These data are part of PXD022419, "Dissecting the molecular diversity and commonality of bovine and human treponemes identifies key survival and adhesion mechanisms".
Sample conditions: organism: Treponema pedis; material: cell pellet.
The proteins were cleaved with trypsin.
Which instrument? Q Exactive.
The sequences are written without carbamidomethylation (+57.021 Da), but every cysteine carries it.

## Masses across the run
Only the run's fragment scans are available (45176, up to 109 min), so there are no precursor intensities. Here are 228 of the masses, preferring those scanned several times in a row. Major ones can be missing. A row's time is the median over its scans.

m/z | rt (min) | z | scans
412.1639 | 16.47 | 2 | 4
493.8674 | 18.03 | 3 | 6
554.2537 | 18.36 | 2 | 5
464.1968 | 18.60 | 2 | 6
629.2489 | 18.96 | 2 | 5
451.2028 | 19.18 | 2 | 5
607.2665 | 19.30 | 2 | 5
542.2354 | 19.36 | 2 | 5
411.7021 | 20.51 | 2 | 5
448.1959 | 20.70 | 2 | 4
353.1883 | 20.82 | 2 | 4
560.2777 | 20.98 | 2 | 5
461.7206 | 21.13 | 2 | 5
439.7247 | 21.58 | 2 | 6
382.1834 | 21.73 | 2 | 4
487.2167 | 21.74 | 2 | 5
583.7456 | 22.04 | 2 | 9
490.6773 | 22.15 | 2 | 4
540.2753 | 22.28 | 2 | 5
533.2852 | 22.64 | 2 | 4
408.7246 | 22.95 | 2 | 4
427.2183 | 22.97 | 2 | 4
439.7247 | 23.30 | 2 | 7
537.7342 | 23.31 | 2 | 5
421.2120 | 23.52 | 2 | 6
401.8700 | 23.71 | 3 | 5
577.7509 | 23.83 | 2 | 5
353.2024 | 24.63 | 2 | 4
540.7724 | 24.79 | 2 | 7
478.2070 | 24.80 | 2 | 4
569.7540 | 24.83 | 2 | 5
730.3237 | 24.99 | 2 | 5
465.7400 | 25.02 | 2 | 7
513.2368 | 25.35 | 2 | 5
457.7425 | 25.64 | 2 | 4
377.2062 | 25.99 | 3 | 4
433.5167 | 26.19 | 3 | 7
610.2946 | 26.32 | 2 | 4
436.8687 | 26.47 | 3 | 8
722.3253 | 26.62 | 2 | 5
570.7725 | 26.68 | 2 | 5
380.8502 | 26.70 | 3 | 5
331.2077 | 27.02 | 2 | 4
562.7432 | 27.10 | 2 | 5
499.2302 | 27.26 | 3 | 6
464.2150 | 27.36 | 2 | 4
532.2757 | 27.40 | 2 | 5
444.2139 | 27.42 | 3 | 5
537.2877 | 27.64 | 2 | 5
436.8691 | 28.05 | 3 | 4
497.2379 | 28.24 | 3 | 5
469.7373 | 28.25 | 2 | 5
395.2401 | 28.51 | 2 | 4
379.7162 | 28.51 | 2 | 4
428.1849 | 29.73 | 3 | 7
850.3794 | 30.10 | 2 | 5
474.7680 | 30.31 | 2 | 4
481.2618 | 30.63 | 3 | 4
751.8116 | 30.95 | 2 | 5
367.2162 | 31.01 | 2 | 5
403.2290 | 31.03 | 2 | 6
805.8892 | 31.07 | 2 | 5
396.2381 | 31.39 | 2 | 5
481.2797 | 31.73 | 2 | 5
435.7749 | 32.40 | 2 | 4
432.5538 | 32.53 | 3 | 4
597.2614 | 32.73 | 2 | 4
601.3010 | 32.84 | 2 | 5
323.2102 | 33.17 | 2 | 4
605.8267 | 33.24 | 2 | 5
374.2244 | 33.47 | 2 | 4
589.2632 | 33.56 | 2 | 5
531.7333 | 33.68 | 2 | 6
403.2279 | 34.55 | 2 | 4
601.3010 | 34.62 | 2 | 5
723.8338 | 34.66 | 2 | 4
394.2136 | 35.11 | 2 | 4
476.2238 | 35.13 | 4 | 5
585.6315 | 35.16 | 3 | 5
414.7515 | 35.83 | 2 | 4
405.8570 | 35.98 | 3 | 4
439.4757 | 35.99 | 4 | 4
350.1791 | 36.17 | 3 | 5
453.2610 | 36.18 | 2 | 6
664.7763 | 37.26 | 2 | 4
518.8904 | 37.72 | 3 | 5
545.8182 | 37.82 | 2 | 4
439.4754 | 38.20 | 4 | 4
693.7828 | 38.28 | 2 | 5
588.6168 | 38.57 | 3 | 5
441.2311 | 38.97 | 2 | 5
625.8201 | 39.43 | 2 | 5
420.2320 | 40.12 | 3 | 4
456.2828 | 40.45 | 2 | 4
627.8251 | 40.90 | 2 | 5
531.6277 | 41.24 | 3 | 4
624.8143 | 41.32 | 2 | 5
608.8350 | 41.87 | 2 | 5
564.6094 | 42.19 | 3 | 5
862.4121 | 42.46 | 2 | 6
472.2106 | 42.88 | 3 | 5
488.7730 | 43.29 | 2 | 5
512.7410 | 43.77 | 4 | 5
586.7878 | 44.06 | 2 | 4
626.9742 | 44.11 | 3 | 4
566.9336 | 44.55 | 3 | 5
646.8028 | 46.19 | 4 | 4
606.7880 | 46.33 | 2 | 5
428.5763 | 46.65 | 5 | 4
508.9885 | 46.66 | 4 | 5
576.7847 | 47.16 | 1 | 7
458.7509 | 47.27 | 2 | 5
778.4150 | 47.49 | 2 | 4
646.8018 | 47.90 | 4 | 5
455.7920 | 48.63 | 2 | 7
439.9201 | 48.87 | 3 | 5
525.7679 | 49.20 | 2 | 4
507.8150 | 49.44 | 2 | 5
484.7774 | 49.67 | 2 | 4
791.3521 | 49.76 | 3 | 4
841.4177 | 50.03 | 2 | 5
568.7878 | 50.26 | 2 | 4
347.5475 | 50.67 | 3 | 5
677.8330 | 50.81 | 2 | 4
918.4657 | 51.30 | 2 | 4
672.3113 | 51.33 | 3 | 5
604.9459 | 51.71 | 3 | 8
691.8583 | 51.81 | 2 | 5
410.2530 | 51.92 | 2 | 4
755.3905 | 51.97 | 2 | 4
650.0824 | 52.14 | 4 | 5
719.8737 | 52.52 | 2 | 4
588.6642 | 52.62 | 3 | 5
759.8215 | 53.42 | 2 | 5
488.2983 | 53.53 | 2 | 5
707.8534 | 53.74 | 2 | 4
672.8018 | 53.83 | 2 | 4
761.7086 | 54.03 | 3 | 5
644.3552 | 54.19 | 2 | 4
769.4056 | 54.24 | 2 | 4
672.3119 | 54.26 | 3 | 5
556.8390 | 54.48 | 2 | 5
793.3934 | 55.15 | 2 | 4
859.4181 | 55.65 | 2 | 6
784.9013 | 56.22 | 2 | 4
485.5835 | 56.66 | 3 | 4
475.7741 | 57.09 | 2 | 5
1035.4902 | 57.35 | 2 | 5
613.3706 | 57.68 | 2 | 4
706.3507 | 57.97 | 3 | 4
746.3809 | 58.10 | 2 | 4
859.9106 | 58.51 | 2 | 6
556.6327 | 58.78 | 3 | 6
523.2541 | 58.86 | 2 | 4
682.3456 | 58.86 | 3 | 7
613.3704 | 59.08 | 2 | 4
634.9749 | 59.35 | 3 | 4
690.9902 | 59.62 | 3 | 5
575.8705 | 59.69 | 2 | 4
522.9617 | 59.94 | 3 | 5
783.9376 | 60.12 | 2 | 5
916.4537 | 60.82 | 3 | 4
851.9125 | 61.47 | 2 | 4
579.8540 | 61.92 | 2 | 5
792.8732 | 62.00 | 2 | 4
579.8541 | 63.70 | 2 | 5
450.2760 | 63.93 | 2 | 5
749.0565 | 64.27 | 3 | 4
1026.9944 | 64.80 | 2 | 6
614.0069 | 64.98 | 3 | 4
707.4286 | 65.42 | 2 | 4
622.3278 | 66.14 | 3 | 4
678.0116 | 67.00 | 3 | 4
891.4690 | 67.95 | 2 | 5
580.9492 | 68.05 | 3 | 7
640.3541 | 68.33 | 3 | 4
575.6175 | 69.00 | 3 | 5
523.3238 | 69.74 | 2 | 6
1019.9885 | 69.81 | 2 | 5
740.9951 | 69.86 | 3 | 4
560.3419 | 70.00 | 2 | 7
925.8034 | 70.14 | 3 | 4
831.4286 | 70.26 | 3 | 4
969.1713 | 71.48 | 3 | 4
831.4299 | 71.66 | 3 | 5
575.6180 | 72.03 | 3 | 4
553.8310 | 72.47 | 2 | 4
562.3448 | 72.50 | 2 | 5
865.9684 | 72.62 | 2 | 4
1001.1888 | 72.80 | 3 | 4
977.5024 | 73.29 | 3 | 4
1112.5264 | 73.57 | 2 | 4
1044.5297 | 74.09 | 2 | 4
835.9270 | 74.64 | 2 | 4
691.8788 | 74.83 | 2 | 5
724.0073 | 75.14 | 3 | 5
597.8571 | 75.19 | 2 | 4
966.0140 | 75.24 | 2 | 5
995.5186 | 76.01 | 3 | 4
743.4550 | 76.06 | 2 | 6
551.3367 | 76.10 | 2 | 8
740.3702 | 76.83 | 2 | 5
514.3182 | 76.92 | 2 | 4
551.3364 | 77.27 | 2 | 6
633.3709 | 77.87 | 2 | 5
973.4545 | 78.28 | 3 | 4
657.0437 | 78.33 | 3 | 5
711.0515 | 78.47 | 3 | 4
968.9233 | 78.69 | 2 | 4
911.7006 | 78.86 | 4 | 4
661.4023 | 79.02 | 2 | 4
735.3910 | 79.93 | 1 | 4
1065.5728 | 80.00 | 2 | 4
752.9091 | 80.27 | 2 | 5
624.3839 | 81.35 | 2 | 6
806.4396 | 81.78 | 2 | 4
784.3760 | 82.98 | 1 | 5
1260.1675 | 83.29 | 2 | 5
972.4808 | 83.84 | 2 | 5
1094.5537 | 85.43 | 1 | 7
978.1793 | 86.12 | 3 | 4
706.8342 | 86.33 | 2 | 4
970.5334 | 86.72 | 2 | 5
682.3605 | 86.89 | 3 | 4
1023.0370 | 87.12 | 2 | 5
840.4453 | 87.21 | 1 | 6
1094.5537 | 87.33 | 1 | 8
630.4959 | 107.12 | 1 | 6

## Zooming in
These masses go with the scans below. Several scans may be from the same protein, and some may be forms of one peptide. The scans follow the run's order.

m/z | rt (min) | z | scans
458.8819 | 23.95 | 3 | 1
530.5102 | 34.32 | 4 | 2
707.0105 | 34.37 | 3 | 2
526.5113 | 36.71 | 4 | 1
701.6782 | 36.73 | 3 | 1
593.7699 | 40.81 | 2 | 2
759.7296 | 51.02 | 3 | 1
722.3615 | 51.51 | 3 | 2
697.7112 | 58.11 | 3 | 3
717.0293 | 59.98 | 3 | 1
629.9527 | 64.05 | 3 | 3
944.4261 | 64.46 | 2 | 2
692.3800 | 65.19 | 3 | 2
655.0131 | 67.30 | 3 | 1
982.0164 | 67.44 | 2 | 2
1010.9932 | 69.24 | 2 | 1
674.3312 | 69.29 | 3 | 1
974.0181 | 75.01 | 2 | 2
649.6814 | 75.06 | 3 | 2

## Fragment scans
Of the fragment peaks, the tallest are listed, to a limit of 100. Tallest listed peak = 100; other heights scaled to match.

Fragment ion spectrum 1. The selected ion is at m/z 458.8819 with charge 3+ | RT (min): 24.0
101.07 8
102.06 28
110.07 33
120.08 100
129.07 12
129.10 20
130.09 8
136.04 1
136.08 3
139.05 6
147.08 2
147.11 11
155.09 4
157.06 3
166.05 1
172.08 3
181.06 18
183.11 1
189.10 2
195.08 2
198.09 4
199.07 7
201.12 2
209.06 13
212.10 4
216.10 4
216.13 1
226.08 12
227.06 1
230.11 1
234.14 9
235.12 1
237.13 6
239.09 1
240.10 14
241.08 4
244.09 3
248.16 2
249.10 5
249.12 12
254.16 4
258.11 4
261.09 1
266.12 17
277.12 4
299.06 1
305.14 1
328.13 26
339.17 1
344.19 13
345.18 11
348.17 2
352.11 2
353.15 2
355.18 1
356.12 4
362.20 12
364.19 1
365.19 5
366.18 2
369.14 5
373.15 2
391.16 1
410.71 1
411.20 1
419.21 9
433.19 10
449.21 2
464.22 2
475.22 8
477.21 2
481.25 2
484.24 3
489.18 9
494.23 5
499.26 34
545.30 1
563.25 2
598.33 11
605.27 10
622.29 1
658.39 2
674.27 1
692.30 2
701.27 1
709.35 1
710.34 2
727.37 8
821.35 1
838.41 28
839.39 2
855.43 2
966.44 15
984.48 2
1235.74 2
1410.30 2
Match: ENFEQEVHQSK
Probability correct: 0.99
From: Thioredoxin (trxA, S5ZZK6, Treponema pedis)
Peak labels:
101.07  Q immonium
102.06  a_1
110.07  H immonium
120.08  F immonium
129.10  y_1-H2O
130.09  y_1-NH3
147.11  y_1
216.10  a_2
216.13  y_2-H2O
226.08  b_2-H2O
227.06  b_2-NH3
230.11  int EQ-CO
234.14  y_2
237.13  int VH
240.10  int EQ-H2O
244.09  b_2
249.12  int FE-CO
258.11  int EQ
266.12  int HQ
277.12  int FE
344.19  y_3-H2O
345.18  y_3-NH3
348.17  int EVH-H2O
353.15  int HQS
355.18  y_6-H2O 2+
362.20  y_3
364.19  y_6 2+
365.19  int VHQ
366.18  int EVH
373.15  b_3-H2O
391.16  b_3
419.21  y_7-H2O 2+
481.25  y_4-H2O
484.24  y_8-NH3 2+
494.23  int QEVH
499.26  y_4
598.33  y_5
709.35  y_6-H2O
710.34  y_6-NH3
727.37  y_6
838.41  y_7-NH3
855.43  y_7
984.48  y_8

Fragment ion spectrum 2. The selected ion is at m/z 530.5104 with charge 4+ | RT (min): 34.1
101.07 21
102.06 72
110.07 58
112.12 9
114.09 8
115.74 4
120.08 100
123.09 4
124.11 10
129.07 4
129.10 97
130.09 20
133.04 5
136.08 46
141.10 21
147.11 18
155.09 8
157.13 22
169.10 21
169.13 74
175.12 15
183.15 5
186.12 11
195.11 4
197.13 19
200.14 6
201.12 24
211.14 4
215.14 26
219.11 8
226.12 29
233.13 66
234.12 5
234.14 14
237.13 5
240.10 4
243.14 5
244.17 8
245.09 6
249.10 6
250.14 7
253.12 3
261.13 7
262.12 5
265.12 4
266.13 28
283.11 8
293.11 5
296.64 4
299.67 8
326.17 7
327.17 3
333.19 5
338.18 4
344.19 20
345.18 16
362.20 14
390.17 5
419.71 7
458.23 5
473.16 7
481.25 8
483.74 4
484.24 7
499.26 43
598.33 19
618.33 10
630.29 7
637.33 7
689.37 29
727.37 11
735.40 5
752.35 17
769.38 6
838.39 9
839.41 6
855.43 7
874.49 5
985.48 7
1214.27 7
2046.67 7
Against scan 1, the neutral mass is about 744.39 Da heavier. The peaks in common include that scan's y_1, y_2, y_3, y_4, y_5, y_6 and y_7.
Match: M[Oxidation]IELNKENFEQEVHQSK
Probability correct: 0.99
From: Thioredoxin (trxA, S5ZZK6, Treponema pedis)
Peak labels:
101.07  Q immonium
102.06  E immonium
110.07  H immonium
120.08  F immonium
129.10  y_1-H2O
130.09  y_1-NH3
147.11  y_1
197.13  b_2-CH4SO
233.13  a_2
234.14  y_2
250.14  y_4 2+
261.13  b_2
299.67  y_5 2+
326.17  b_3-CH4SO
344.19  y_3-H2O
345.18  y_3-NH3
362.20  y_3
390.17  b_3
419.71  y_7-NH3 2+
481.25  y_4-H2O
483.74  y_8-H2O 2+
499.26  y_4
598.33  y_5
727.37  y_6
855.43  y_7

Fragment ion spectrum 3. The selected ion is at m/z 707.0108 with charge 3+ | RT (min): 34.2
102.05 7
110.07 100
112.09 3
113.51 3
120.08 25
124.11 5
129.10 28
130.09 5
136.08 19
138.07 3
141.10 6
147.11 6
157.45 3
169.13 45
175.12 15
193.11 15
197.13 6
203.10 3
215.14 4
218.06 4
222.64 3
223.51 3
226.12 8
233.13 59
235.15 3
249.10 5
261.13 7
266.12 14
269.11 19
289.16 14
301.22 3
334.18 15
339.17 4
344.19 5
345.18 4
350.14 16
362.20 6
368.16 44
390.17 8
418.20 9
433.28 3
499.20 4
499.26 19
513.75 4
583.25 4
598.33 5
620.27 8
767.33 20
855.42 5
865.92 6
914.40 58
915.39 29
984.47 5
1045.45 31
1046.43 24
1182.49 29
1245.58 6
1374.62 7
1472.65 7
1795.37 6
The same neutral mass as scan 2, in a different charge state and at about the same time. The peaks in common include scan 2's b_2, b_3, y_1, y_3, y_4, y_5 and y_7.
Match: M[Oxidation]IELNKENFEQEVHQSK
Probability correct: 0.99
From: Thioredoxin (trxA, S5ZZK6, Treponema pedis)
Peak labels:
102.05  E immonium
110.07  H immonium
120.08  F immonium
129.10  y_1-H2O
130.09  y_1-NH3
147.11  y_1
197.13  b_2-CH4SO
233.13  a_2
261.13  b_2
344.19  y_3-H2O
362.20  y_3
390.17  b_3
499.26  y_4
598.33  y_5
855.42  y_7
984.47  y_8
1245.58  y_10
1374.62  y_11
Probable co-eluting peptide: TEHMFFSDENR [z=2] - y_1 175.12, y_2 289.16, b_3 368.16, y_3 418.20, b_4 499.20, y_6 767.33, y_9 1182.49

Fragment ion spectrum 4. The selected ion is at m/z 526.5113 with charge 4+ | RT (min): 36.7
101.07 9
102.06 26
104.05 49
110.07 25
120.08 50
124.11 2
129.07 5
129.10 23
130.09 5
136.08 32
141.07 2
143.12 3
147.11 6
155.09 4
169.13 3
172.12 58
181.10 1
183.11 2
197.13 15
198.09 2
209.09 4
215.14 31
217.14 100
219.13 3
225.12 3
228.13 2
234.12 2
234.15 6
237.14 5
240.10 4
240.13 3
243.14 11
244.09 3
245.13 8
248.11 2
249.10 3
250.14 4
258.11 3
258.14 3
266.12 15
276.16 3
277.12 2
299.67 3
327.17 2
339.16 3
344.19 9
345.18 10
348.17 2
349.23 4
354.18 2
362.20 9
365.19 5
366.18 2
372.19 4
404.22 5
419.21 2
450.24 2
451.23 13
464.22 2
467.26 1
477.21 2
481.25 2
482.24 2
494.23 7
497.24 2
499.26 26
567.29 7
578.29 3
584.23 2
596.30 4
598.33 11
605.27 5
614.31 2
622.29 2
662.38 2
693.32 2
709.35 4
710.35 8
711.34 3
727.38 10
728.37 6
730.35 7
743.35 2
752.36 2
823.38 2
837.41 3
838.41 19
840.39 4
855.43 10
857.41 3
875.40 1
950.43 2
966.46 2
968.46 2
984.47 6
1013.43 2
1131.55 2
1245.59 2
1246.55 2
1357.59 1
Against scan 3, this peptide measures about 15.99 Da lighter. Shared peaks include scan 3's y_1, y_3, y_4, y_5, y_7, y_8 and y_10. Moved by the same mass: scan 3's b_2 to 245.13.
Match: MIELNKENFEQEVHQSK
Probability correct: 0.99
From: Thioredoxin (trxA, S5ZZK6, Treponema pedis)
Peak labels:
102.06  E immonium
104.05  M immonium
110.07  H immonium
120.08  F immonium
129.10  y_1-H2O
130.09  y_1-NH3
147.11  y_1
217.14  a_2
228.13  int LN
234.15  y_2
237.14  int VH
240.10  int EQ-H2O
240.13  int KE-H2O
244.09  int EN
245.13  b_2
250.14  y_4 2+
258.11  int EQ
258.14  int KE
266.12  int HQ
277.12  int FE
299.67  y_5 2+
344.19  y_3-H2O
345.18  y_3-NH3
348.17  int EVH-H2O
354.18  int NKE-H2O
362.20  y_3
365.19  int VHQ
366.18  int EVH
372.19  int NKE
419.21  y_7-H2O 2+
481.25  y_4-H2O
482.24  y_4-NH3
494.23  int QEVH
499.26  y_4
598.33  y_5
710.35  y_6-NH3
727.38  y_6
743.35  y_12-NH3 2+
837.41  y_7-H2O
838.41  y_7-NH3
855.43  y_7
966.46  y_8-H2O
984.47  y_8
1131.55  y_9
1245.59  y_10
1357.59  y_11-NH3

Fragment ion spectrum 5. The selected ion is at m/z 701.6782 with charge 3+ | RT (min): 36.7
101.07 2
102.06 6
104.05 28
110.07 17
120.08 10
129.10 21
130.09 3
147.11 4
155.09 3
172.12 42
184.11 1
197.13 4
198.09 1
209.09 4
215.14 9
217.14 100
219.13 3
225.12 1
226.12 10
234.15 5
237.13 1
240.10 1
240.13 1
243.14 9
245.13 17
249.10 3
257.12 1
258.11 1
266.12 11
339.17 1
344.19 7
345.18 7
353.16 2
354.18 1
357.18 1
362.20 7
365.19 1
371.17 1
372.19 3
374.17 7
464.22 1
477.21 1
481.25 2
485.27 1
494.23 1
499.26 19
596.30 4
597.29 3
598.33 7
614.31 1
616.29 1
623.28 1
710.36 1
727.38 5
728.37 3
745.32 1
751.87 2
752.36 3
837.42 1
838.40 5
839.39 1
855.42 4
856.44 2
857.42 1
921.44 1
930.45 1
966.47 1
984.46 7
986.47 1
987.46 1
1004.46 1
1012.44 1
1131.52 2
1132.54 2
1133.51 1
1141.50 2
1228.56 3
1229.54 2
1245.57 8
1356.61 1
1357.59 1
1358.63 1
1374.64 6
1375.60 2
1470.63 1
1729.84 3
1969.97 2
The same neutral mass as scan 4, in a different charge state and at about the same time. The peaks in common include scan 4's y_2, y_3, y_4, y_5, y_6, y_7, y_8 and y_10.
Match: MIELNKENFEQEVHQSK
Probability correct: 0.99
From: Thioredoxin (trxA, S5ZZK6, Treponema pedis)
Peak labels:
101.07  Q immonium
102.06  E immonium
104.05  M immonium
110.07  H immonium
120.08  F immonium
129.10  y_1-H2O
130.09  y_1-NH3
147.11  y_1
217.14  a_2
234.15  y_2
237.13  int VH
240.10  int EQ-H2O
245.13  b_2
258.11  int EQ
266.12  int HQ
339.17  int ELN-H2O
344.19  y_3-H2O
345.18  y_3-NH3
353.16  int HQS
354.18  int NKE-H2O
357.18  int ELN
362.20  y_3
365.19  int VHQ
372.19  int NKE
374.17  b_3
481.25  y_4-H2O
485.27  int ELNK
494.23  int QEVH
499.26  y_4
598.33  y_5
616.29  b_10-NH3 2+
710.36  y_6-NH3
727.38  y_6
751.87  y_12 2+
837.42  y_7-H2O
838.40  y_7-NH3
855.42  y_7
856.44  y_14-H2O 2+
921.44  y_15-NH3 2+
966.47  y_8-H2O
984.46  y_8
986.47  y_16 2+
1131.52  y_9
1228.56  y_10-NH3
1245.57  y_10
1356.61  y_11-H2O
1357.59  y_11-NH3
1358.63  b_11-H2O
1374.64  y_11
1729.84  y_14

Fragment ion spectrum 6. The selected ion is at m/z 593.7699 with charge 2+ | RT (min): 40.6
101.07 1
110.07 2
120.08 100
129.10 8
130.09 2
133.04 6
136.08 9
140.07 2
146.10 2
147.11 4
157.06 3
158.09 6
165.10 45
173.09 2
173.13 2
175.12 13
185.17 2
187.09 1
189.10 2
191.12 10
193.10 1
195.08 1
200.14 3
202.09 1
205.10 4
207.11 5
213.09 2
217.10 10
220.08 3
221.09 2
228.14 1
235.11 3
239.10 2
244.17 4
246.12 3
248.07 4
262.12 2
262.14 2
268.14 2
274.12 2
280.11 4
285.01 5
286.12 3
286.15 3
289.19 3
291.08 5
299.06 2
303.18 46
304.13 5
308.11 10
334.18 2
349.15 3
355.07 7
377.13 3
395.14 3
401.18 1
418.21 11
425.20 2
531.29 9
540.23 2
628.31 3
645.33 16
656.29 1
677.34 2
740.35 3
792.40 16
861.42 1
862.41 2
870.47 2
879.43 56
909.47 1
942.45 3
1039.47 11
Match: FCSFNIDGAR
Probability correct: 0.99
From: Thioredoxin (trxA, S5ZZK6, Treponema pedis)
Peak labels:
120.08  F immonium
133.04  C(cam) immonium
158.09  y_1-NH3
175.12  y_1
200.14  int NI-CO
207.11  int SF-CO
217.10  int SF-H2O
220.08  int CS-CO
228.14  int NI
235.11  int SF
248.07  int CS
262.12  int FN
280.11  a_2
286.15  y_3-NH3
303.18  y_3
308.11  b_2
349.15  int SFN
377.13  b_3-H2O
395.14  b_3
401.18  y_4-NH3
418.21  y_4
531.29  y_5
628.31  y_6-NH3
645.33  y_6
792.40  y_7
861.42  y_8-H2O
862.41  y_8-NH3
879.43  y_8
1039.47  y_9

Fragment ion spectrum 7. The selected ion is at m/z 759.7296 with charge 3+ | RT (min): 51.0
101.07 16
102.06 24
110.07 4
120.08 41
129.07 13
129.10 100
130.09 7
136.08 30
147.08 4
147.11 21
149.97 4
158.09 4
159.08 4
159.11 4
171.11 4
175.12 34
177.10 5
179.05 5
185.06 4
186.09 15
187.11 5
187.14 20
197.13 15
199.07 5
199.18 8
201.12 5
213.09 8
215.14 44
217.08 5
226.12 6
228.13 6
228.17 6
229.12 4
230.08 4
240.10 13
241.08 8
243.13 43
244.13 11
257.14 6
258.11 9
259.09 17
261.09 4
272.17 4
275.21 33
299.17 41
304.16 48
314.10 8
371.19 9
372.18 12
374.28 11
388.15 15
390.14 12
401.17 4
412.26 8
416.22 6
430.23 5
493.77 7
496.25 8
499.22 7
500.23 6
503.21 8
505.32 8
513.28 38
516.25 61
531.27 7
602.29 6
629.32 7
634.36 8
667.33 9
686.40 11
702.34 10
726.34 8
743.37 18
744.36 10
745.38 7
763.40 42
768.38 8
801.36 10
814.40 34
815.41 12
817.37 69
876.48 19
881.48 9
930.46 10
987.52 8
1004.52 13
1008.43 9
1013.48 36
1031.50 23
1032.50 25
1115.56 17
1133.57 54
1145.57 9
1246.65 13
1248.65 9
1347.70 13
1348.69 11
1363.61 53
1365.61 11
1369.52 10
Match: KDSVTGNDLTIEQIEEMVKK
Probability correct: 0.99
From: Thioredoxin (trxA, S5ZZK6, Treponema pedis)
Peak labels:
101.07  Q immonium
102.06  E immonium
129.10  y_1-H2O
130.09  y_1-NH3
147.11  y_1
226.12  b_2-H2O
244.13  b_2
275.21  y_2
371.19  int IEQ
374.28  y_3
388.15  int TGND
390.14  int EEM
430.23  b_4
493.77  y_8-H2O 2+
500.23  int EQIE
505.32  y_4
516.25  b_10 2+
531.27  b_5
634.36  y_5
702.34  b_7
745.38  y_6-H2O
763.40  y_6
817.37  b_8
876.48  y_7
930.46  b_9
987.52  y_8-NH3
1013.48  b_10-H2O
1031.50  b_10
1032.50  b_10 isotope
1115.56  y_9-H2O
1133.57  y_9
1246.65  y_10
1347.70  y_11

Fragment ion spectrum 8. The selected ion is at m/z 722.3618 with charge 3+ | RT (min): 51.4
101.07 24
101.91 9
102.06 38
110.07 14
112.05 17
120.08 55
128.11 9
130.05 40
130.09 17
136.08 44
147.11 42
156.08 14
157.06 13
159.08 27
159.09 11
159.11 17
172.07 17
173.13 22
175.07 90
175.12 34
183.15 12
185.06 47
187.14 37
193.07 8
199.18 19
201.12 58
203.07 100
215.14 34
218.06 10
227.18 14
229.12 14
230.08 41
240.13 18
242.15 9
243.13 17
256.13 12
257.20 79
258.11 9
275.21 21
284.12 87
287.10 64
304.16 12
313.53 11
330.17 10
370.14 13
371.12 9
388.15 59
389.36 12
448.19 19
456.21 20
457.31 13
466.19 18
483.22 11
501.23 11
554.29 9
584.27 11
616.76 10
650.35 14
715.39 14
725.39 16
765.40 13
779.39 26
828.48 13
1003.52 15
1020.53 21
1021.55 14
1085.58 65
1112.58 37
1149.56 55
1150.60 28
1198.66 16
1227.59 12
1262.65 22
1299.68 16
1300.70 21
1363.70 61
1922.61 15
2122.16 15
Match: DSVTGNDLTIEQIEEM[Oxidation]VKK
Probability correct: 0.99
From: Thioredoxin (trxA, S5ZZK6, Treponema pedis)
Peak labels:
102.06  E immonium
130.09  y_1-NH3
147.11  y_1
175.07  a_2
185.06  b_2-H2O
203.07  b_2
275.21  y_2
284.12  b_3-H2O
330.17  int DLT
388.15  int TGND
650.35  y_5
715.39  y_6-CH4SO
779.39  y_6
828.48  y_7-CH4SO
1003.52  y_8-NH3
1020.53  y_8
1085.58  y_9-CH4SO
1149.56  y_9
1198.66  y_10-CH4SO
1262.65  y_10
1363.70  y_11

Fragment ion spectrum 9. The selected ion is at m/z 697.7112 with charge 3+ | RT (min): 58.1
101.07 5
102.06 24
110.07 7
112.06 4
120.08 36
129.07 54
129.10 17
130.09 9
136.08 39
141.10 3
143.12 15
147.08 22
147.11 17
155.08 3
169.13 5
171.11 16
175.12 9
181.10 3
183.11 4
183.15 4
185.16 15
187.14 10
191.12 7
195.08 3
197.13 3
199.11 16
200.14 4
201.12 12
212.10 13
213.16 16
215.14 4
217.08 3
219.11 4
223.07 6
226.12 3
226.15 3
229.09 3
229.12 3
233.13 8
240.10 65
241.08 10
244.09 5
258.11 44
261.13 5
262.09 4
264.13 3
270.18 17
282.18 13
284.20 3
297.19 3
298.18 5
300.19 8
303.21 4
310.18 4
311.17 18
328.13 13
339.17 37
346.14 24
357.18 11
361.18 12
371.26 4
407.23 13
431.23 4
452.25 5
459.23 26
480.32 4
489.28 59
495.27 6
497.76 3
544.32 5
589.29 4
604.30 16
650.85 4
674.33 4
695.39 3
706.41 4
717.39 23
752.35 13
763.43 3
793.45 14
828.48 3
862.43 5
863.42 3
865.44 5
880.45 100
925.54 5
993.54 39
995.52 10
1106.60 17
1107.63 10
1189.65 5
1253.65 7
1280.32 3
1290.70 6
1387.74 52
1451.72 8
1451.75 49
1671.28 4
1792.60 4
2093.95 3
Match: EQVLGLPTM[Oxidation]LIYIDGERK
Probability correct: 0.99
From: Thioredoxin (trxA, S5ZZK6, Treponema pedis)
Peak labels:
101.07  Q immonium
102.06  a_1
129.10  y_1-H2O
130.09  y_1-NH3
136.08  Y immonium
143.12  int LG-CO
147.11  y_1
171.11  int LG
181.10  int PT-H2O
185.16  int VL-CO
199.11  int PT
201.12  int ID-CO
213.16  int VL
229.12  int ID
233.13  int M[Oxidation]L-CO
240.10  b_2-H2O
241.08  b_2-NH3
258.11  b_2
261.13  int M[Oxidation]L
270.18  int VLG
284.20  int LGL
303.21  y_2
328.13  int PTM[Oxidation]-H2O
339.17  b_3-H2O
346.14  int PTM[Oxidation]
357.18  b_3
452.25  b_4-H2O
459.23  int LPTM[Oxidation]
489.28  y_4
604.30  y_5
717.39  y_6
862.43  y_7-H2O
863.42  y_7-NH3
880.45  y_7
993.54  y_8
1253.65  y_10
1451.75  y_12

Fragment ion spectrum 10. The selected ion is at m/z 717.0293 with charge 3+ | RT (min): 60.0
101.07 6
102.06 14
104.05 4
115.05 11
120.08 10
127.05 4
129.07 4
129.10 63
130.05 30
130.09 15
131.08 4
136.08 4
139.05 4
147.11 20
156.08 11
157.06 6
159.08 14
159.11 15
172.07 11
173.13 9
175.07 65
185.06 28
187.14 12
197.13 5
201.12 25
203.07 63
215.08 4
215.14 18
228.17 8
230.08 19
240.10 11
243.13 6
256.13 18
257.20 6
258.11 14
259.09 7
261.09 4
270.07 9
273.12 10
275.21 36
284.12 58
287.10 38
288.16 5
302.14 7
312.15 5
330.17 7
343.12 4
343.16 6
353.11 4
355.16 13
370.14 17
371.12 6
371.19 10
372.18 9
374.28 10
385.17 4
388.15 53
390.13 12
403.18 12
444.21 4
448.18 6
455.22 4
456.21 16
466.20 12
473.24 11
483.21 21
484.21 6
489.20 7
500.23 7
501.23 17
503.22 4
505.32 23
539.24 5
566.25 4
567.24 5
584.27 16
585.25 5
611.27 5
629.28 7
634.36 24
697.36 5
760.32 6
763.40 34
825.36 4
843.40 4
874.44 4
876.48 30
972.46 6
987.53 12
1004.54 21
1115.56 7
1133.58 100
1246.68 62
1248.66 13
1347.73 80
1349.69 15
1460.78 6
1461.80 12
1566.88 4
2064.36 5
Compared with scan 8, the neutral mass is about 16.00 Da lighter. Recurring here: that scan's b_2, y_1 and y_2. Moved by the same mass: that scan's y_5 to 634.36, y_6 to 763.40, y_8 to 1004.54, y_9 to 1133.58, y_10 to 1246.68.
Match: DSVTGNDLTIEQIEEMVKK
Probability correct: 0.99
From: Thioredoxin (trxA, S5ZZK6, Treponema pedis)
Peak labels:
101.07  Q immonium
102.06  E immonium
104.05  M immonium
129.10  y_1-H2O
130.09  y_1-NH3
131.08  int TG-CO
147.11  y_1
159.08  int TG
172.07  int GN
173.13  int VT-CO
175.07  a_2
185.06  b_2-H2O
187.14  int LT-CO
197.13  int LT-H2O
201.12  int VT
203.07  b_2
215.14  int LT
228.17  int VK
230.08  int ND
240.10  int EQ-H2O
243.13  int IE
257.20  y_2-H2O
258.11  int EQ
259.09  int EE
261.09  int EM
273.12  int TGN
275.21  y_2
284.12  b_3-H2O
287.10  int GND
288.16  int SVT
302.14  b_3
312.15  int DLT-H2O
330.17  int DLT
343.16  int NDL
371.19  int IEQ
374.28  y_3
385.17  b_4-H2O
388.15  int TGND
390.13  int EEM
403.18  b_4
444.21  int NDLT
500.23  int EQIE
505.32  y_4
634.36  y_5
763.40  y_6
876.48  y_7
987.53  y_8-NH3
1004.54  y_8
1115.56  y_9-H2O
1133.58  y_9
1246.68  y_10
1347.73  y_11
1460.78  y_12

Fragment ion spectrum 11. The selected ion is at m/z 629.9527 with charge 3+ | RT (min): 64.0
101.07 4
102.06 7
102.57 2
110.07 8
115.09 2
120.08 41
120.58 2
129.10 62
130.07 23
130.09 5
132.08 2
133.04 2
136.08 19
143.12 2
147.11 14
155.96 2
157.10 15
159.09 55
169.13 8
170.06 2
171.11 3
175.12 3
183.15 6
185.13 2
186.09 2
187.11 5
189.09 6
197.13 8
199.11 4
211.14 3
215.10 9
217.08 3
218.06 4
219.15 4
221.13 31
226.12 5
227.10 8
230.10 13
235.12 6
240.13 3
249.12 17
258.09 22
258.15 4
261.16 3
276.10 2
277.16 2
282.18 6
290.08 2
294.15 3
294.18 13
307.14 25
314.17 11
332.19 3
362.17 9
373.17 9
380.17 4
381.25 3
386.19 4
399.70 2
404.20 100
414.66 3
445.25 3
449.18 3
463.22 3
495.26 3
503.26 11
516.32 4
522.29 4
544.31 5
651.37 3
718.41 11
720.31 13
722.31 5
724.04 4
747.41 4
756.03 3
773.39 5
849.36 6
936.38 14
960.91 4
Match: GVTFVDFWSEGCVPCK
Probability correct: 0.99
From: Thioredoxin (trxA, S5ZZK6, Treponema pedis)
Peak labels:
102.06  E immonium
120.08  F immonium
129.10  a_2
130.09  y_1-NH3
133.04  C(cam) immonium
147.11  y_1
157.10  b_2
159.09  W immonium
169.13  int VP-CO
187.11  int VD-CO
189.09  int SE-CO
197.13  int VP
215.10  int VD
217.08  int SE
218.06  int GC
221.13  int TF-CO
230.10  int PC-CO
240.13  b_3-H2O
249.12  int TF
258.09  int PC
258.15  b_3
307.14  y_2
362.17  int FVD
386.19  y_3-H2O
404.20  y_3
449.18  int DFW
463.22  int TFVD
503.26  y_4
720.31  y_6
849.36  y_7
936.38  y_8

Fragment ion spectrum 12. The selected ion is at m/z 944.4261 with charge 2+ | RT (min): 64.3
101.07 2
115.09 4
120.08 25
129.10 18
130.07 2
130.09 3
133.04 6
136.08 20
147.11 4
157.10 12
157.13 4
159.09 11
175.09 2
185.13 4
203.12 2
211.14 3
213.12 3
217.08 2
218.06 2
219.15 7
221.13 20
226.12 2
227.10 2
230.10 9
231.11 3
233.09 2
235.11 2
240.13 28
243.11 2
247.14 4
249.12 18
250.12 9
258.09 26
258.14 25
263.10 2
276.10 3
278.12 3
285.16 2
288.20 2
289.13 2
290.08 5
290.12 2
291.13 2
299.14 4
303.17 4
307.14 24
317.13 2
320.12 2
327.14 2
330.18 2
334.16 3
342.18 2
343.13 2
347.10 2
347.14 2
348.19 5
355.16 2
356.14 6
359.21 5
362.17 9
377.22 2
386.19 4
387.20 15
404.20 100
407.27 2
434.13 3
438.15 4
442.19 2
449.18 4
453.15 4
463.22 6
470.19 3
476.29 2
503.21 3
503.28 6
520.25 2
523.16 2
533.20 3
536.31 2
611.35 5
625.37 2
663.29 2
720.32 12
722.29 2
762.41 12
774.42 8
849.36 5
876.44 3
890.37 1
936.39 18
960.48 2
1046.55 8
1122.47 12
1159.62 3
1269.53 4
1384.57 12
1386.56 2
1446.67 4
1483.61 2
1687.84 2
Same neutral mass as scan 11, at another charge and at about the same time. Recurring here: scan 11's b_2, b_3, y_1, y_2, y_3, y_6, y_7 and y_8.
Match: GVTFVDFWSEGCVPCK
Probability correct: 0.99
From: Thioredoxin (trxA, S5ZZK6, Treponema pedis)
Peak labels:
120.08  F immonium
129.10  a_2
130.09  y_1-NH3
133.04  C(cam) immonium
147.11  y_1
157.10  b_2
159.09  W immonium
217.08  int SE
218.06  int GC
219.15  int FV-CO
221.13  int TF-CO
230.10  int PC-CO
231.11  int TF-H2O
235.11  int DF-CO
240.13  b_3-H2O
247.14  int FV
249.12  int TF
258.09  int PC
258.14  b_3
263.10  int DF
289.13  y_2-H2O
290.12  y_2-NH3
307.14  y_2
317.13  int GCV
330.18  int VTF-H2O
334.16  int FW
347.10  int EGC
348.19  int VTF
362.17  int FVD
386.19  y_3-H2O
387.20  b_4-H2O
404.20  y_3
434.13  int SEGC
449.18  int DFW
463.22  int TFVD
663.29  y_5
720.32  y_6
849.36  y_7
936.39  y_8
1122.47  y_9
1384.57  y_11

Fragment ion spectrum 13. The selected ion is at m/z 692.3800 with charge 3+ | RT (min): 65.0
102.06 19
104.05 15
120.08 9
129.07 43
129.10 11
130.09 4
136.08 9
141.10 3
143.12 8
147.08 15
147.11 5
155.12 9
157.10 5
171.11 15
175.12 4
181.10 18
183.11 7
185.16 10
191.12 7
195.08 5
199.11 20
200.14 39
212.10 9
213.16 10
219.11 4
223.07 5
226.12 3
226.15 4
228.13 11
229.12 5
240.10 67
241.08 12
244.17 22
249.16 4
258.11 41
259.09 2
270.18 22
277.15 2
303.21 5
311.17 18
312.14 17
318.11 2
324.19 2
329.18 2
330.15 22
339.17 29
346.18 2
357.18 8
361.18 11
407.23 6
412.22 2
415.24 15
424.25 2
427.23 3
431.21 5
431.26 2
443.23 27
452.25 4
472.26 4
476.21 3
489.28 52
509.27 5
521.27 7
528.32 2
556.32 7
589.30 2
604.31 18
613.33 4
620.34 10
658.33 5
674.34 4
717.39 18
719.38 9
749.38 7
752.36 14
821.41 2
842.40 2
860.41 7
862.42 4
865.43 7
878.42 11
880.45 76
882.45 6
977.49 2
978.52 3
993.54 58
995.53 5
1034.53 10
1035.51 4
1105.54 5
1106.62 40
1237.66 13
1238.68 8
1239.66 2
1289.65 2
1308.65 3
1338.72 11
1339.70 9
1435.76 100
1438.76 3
Relative to scan 9, this peptide measures about 15.99 Da lighter. Recurring here: scan 9's b_3, y_1, y_2, y_4, y_5, y_6, y_7 and y_8. Moved by the same mass: scan 9's y_10 to 1237.66, y_12 to 1435.76.
Match: EQVLGLPTMLIYIDGERK
Probability correct: 0.99
From: Thioredoxin (trxA, S5ZZK6, Treponema pedis)
Peak labels:
102.06  a_1
104.05  M immonium
129.10  y_1-H2O
130.09  y_1-NH3
136.08  Y immonium
143.12  int LG-CO
147.11  y_1
171.11  int LG
181.10  int PT-H2O
185.16  int VL-CO
199.11  int PT
213.16  int VL
229.12  int ID
240.10  b_2-H2O
241.08  b_2-NH3
249.16  int IY-CO
258.11  b_2
270.18  int VLG
277.15  int IY
303.21  y_2
312.14  int PTM-H2O
329.18  a_3
330.15  int PTM
339.17  b_3-H2O
346.18  int TML
357.18  b_3
443.23  int LPTM
452.25  b_4-H2O
472.26  y_4-NH3
489.28  y_4
509.27  b_5-H2O
556.32  int PTMLI
604.31  y_5
717.39  y_6
719.38  int PTMLIY
880.45  y_7
993.54  y_8
1106.62  y_9
1237.66  y_10
1338.72  y_11
1435.76  y_12
Probable co-eluting peptide: NITTIDMALAGVEEVNYPK [z=3] - b_2 228.13, y_2 244.17, y_3 407.23, y_4 521.27, y_5 620.34, y_6 749.38, y_7 878.42, y_8 977.49

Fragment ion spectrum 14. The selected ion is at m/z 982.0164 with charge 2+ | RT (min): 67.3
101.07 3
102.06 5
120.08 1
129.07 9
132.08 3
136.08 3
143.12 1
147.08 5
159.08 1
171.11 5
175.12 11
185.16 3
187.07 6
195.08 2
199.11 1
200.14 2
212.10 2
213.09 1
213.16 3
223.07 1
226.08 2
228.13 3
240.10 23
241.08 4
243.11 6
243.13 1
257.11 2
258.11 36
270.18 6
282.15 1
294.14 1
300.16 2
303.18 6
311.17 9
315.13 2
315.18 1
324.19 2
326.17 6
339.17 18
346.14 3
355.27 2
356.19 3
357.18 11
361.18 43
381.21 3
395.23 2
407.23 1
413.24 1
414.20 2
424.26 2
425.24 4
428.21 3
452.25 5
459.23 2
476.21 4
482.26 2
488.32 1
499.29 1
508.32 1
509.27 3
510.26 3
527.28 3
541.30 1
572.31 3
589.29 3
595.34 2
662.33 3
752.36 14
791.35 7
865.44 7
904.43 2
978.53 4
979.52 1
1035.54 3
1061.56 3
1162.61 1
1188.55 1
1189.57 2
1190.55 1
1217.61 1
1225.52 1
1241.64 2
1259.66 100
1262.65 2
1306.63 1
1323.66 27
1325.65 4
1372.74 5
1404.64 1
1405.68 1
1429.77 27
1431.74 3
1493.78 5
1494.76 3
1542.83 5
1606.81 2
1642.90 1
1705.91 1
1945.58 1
Against scan 9, this peptide measures about 128.09 Da lighter. The peaks in common include scan 9's b_2 and b_3. Moved by the same mass: scan 9's y_2 to 175.12 (y_1 here), y_4 to 361.18 (y_3 here), y_5 to 476.21 (y_4 here), y_6 to 589.29 (y_5 here), y_7 to 752.36 (y_6 here).
Match: EQVLGLPTM[Oxidation]LIYIDGER
Probability correct: 0.99
From: Thioredoxin (trxA, S5ZZK6, Treponema pedis)
Peak labels:
101.07  Q immonium
102.06  a_1
136.08  Y immonium
143.12  int LG-CO
159.08  int GE-CO
171.11  int LG
175.12  y_1
185.16  int VL-CO
187.07  int GE
199.11  int PT
200.14  int QV-CO
213.16  int VL
228.13  int QV
240.10  b_2-H2O
241.08  b_2-NH3
258.11  b_2
270.18  int VLG
339.17  b_3-H2O
346.14  int PTM[Oxidation]
357.18  b_3
361.18  y_3
452.25  b_4-H2O
459.23  int LPTM[Oxidation]
476.21  y_4
499.29  a_5
509.27  b_5-H2O
510.26  b_5-NH3
527.28  b_5
572.31  int PTM[Oxidation]LI
589.29  y_5
662.33  y_11 2+
752.36  y_6
865.44  y_7
978.53  y_8
1061.56  y_9-CH4SO
1162.61  y_10-CH4SO
1259.66  y_11-CH4SO
1306.63  y_11-NH3
1323.66  y_11
1429.77  y_13-CH4SO
1493.78  y_13
1705.91  y_15

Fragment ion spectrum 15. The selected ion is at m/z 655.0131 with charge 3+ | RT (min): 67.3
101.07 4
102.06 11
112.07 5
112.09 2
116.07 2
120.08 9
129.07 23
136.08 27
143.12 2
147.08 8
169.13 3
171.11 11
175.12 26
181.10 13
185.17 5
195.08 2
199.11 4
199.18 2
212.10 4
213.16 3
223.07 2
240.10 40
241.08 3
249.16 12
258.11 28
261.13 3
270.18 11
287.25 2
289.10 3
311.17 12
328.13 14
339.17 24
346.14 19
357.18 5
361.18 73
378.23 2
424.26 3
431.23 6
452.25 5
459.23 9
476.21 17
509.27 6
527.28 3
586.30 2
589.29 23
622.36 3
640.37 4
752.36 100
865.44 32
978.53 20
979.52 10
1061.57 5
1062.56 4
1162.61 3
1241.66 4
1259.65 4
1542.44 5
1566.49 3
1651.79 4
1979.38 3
Same neutral mass as scan 14, at another charge and at about the same time. Shared peaks include scan 14's b_5, y_1, y_3, y_4, y_5, y_6, y_7 and y_8.
Match: EQVLGLPTM[Oxidation]LIYIDGER
Probability correct: 0.99
From: Thioredoxin (trxA, S5ZZK6, Treponema pedis)
Peak labels:
101.07  Q immonium
102.06  a_1
112.09  R-NH3 immonium
136.08  Y immonium
143.12  int LG-CO
171.11  int LG
175.12  y_1
181.10  y_3 2+
185.17  int VL-CO
199.11  int PT
213.16  int VL
240.10  b_2-H2O
241.08  b_2-NH3
258.11  b_2
261.13  int M[Oxidation]L
270.18  int VLG
328.13  int PTM[Oxidation]-H2O
339.17  b_3-H2O
346.14  int PTM[Oxidation]
357.18  b_3
361.18  y_3
452.25  b_4-H2O
459.23  int LPTM[Oxidation]
476.21  y_4
509.27  b_5-H2O
527.28  b_5
589.29  y_5
622.36  b_6-H2O
640.37  b_6
752.36  y_6
865.44  y_7
978.53  y_8
1162.61  y_10-CH4SO

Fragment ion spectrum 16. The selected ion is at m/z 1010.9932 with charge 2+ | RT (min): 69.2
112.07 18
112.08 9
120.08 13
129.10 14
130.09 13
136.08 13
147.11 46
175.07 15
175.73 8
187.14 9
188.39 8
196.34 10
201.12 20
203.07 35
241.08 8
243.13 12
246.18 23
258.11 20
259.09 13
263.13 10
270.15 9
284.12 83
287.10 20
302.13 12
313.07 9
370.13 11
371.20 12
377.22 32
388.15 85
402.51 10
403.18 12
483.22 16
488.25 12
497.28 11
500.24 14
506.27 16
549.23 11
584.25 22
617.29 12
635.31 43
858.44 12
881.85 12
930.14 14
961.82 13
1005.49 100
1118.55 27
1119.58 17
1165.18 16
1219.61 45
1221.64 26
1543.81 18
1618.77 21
Against scan 10, this peptide measures about 128.09 Da lighter. The peaks in common include that scan's b_2, b_3, b_4 and y_1. Moved by the same mass: that scan's y_3 to 246.18 (y_2 here), y_4 to 377.22 (y_3 here), y_5 to 506.27 (y_4 here), y_6 to 635.31 (y_5 here), y_9 to 1005.49 (y_8 here).
Match: DSVTGNDLTIEQIEEMVK
Probability correct: 0.99
From: Thioredoxin (trxA, S5ZZK6, Treponema pedis)
Peak labels:
129.10  y_1-H2O
130.09  y_1-NH3
147.11  y_1
175.07  a_2
201.12  int VT
203.07  b_2
241.08  int EE-H2O
243.13  int IE
246.18  y_2
258.11  int EQ
259.09  int EE
284.12  b_3-H2O
287.10  int GND
302.13  b_3
377.22  y_3
388.15  int TGND
403.18  b_4
488.25  y_4-H2O
500.24  int EQIE
506.27  y_4
617.29  y_5-H2O
635.31  y_5
858.44  y_7-H2O
1005.49  y_8
1219.61  y_10
1618.77  y_14

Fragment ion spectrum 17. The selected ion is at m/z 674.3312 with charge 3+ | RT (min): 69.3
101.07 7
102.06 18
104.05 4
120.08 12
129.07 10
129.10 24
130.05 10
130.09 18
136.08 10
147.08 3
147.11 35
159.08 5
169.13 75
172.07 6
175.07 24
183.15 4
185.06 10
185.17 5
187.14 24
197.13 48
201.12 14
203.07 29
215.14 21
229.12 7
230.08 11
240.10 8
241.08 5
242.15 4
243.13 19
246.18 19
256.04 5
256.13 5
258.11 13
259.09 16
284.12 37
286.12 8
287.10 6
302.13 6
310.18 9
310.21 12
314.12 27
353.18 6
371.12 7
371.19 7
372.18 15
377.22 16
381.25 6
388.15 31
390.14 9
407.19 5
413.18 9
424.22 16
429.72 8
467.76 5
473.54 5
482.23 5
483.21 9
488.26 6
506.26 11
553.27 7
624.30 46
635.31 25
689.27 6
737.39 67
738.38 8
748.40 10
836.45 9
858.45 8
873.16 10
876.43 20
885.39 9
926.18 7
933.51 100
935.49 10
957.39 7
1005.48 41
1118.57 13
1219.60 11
The same neutral mass as scan 16, in a different charge state and at about the same time. The peaks in common include scan 16's b_2, b_3, y_1, y_2, y_3, y_4, y_5 and y_8.
Match: DSVTGNDLTIEQIEEMVK
Probability correct: 0.99
From: Thioredoxin (trxA, S5ZZK6, Treponema pedis)
Peak labels:
101.07  Q immonium
102.06  E immonium
104.05  M immonium
129.10  y_1-H2O
130.09  y_1-NH3
147.11  y_1
175.07  a_2
185.06  b_2-H2O
203.07  b_2
246.18  y_2
284.12  b_3-H2O
287.10  int GND
302.13  b_3
372.18  int IEE
377.22  y_3
388.15  int TGND
429.72  y_7-H2O 2+
488.26  y_4-H2O
506.26  y_4
635.31  y_5
689.27  b_7
748.40  y_6
885.39  b_9-H2O
1005.48  y_8
1118.57  y_9

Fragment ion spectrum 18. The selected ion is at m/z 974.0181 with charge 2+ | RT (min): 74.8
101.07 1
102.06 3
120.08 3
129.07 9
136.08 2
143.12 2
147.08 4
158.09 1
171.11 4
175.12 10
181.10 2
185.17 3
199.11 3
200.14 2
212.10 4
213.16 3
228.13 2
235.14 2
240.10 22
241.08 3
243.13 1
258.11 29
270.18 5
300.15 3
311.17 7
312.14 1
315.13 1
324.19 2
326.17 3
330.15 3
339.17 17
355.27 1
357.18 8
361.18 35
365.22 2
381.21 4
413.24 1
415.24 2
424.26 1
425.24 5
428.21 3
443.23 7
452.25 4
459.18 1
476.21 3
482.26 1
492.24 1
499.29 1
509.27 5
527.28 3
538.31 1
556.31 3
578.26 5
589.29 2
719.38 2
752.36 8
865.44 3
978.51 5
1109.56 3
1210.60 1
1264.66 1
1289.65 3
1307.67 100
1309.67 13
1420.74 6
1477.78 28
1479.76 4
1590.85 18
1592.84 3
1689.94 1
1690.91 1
Compared with scan 15, the neutral mass is about 16.00 Da lighter. Shared peaks include that scan's b_5, y_1, y_3, y_4, y_5, y_6, y_7 and y_8.
Match: EQVLGLPTMLIYIDGER
Probability correct: 0.99
From: Thioredoxin (trxA, S5ZZK6, Treponema pedis)
Peak labels:
101.07  Q immonium
102.06  a_1
136.08  Y immonium
143.12  int LG-CO
158.09  y_1-NH3
171.11  int LG
175.12  y_1
181.10  int PT-H2O
185.17  int VL-CO
199.11  int PT
200.14  int QV-CO
213.16  int VL
228.13  int QV
240.10  b_2-H2O
241.08  b_2-NH3
258.11  b_2
270.18  int VLG
312.14  int PTM-H2O
330.15  int PTM
339.17  b_3-H2O
357.18  b_3
361.18  y_3
443.23  int LPTM
452.25  b_4-H2O
459.18  y_4-NH3
476.21  y_4
509.27  b_5-H2O
527.28  b_5
556.31  int PTMLI
589.29  y_5
719.38  int PTMLIY
752.36  y_6
865.44  y_7
978.51  y_8
1109.56  y_9
1210.60  y_10
1289.65  y_11-H2O
1307.67  y_11
1420.74  y_12
1477.78  y_13
1590.85  y_14
1689.94  y_15

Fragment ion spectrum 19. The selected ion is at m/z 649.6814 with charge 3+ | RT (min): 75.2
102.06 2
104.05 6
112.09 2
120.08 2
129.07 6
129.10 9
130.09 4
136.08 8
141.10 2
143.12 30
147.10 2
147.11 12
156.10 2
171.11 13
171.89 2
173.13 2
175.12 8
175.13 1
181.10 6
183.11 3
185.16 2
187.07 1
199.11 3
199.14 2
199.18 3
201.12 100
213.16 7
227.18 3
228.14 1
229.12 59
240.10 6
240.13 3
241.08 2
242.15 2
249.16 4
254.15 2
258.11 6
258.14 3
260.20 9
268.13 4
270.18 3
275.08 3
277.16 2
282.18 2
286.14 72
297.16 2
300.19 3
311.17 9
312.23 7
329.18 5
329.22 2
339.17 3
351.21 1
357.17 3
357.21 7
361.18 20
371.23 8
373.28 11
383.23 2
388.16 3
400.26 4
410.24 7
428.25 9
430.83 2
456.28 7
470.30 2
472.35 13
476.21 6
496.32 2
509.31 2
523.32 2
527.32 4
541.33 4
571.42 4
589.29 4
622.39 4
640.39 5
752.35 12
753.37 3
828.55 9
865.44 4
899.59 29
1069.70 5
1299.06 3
Same neutral mass as scan 18, at another charge and at about the same time. The peaks in common include that scan's b_2, b_3, y_1, y_3, y_4, y_5, y_6 and y_7.
Match: EQVLGLPTMLIYIDGER
Probability correct: 0.99
From: Thioredoxin (trxA, S5ZZK6, Treponema pedis)
Peak labels:
102.06  a_1
104.05  M immonium
136.08  Y immonium
175.12  y_1
181.10  y_3 2+
240.10  b_2-H2O
241.08  b_2-NH3
258.11  b_2
270.18  int VLG
286.14  y_5-H2O 2+
329.18  a_3
339.17  b_3-H2O
357.17  b_3
361.18  y_3
476.21  y_4
589.29  y_5
752.35  y_6
865.44  y_7
Probable co-eluting peptide: DLGIAGSIVVLLK [z=2] - y_1 147.11, b_2 229.12, y_2 260.20, y_3 373.28, y_4 472.35, y_5 571.42, y_8 828.55, y_9 899.59, y_11 1069.70

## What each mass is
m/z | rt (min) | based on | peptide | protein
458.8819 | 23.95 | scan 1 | ENFEQEVHQSK | trxA
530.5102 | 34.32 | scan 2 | M[Oxidation]IELNKENFEQEVHQSK | trxA
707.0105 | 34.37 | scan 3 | M[Oxidation]IELNKENFEQEVHQSK | trxA
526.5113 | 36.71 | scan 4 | MIELNKENFEQEVHQSK | trxA
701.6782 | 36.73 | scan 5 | MIELNKENFEQEVHQSK | trxA
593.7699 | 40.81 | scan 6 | FCSFNIDGAR | trxA
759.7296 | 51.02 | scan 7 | KDSVTGNDLTIEQIEEMVKK | trxA
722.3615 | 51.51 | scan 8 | DSVTGNDLTIEQIEEM[Oxidation]VKK | trxA
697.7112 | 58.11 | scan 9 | EQVLGLPTM[Oxidation]LIYIDGERK | trxA
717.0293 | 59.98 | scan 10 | DSVTGNDLTIEQIEEMVKK | trxA
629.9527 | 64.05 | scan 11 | GVTFVDFWSEGCVPCK | trxA
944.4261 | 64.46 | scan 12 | GVTFVDFWSEGCVPCK | trxA
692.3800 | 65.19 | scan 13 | EQVLGLPTMLIYIDGERK | trxA
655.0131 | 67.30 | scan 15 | EQVLGLPTM[Oxidation]LIYIDGER | trxA
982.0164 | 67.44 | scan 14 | EQVLGLPTM[Oxidation]LIYIDGER | trxA
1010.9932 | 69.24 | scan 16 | DSVTGNDLTIEQIEEMVK | trxA
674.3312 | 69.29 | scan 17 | DSVTGNDLTIEQIEEMVK | trxA
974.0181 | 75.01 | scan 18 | EQVLGLPTMLIYIDGER | trxA
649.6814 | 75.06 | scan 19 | EQVLGLPTMLIYIDGER | trxA

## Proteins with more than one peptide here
- Scans 1, 2, 3, 4, 5, 6, 7, 8, 9, 10, 11, 12, 13, 14, 15, 16, 17, 18 and 19: 9 peptides of Thioredoxin (trxA, S5ZZK6, Treponema pedis). These scans cover residues 1-33, 52-61 and 67-103 of its 105 residues.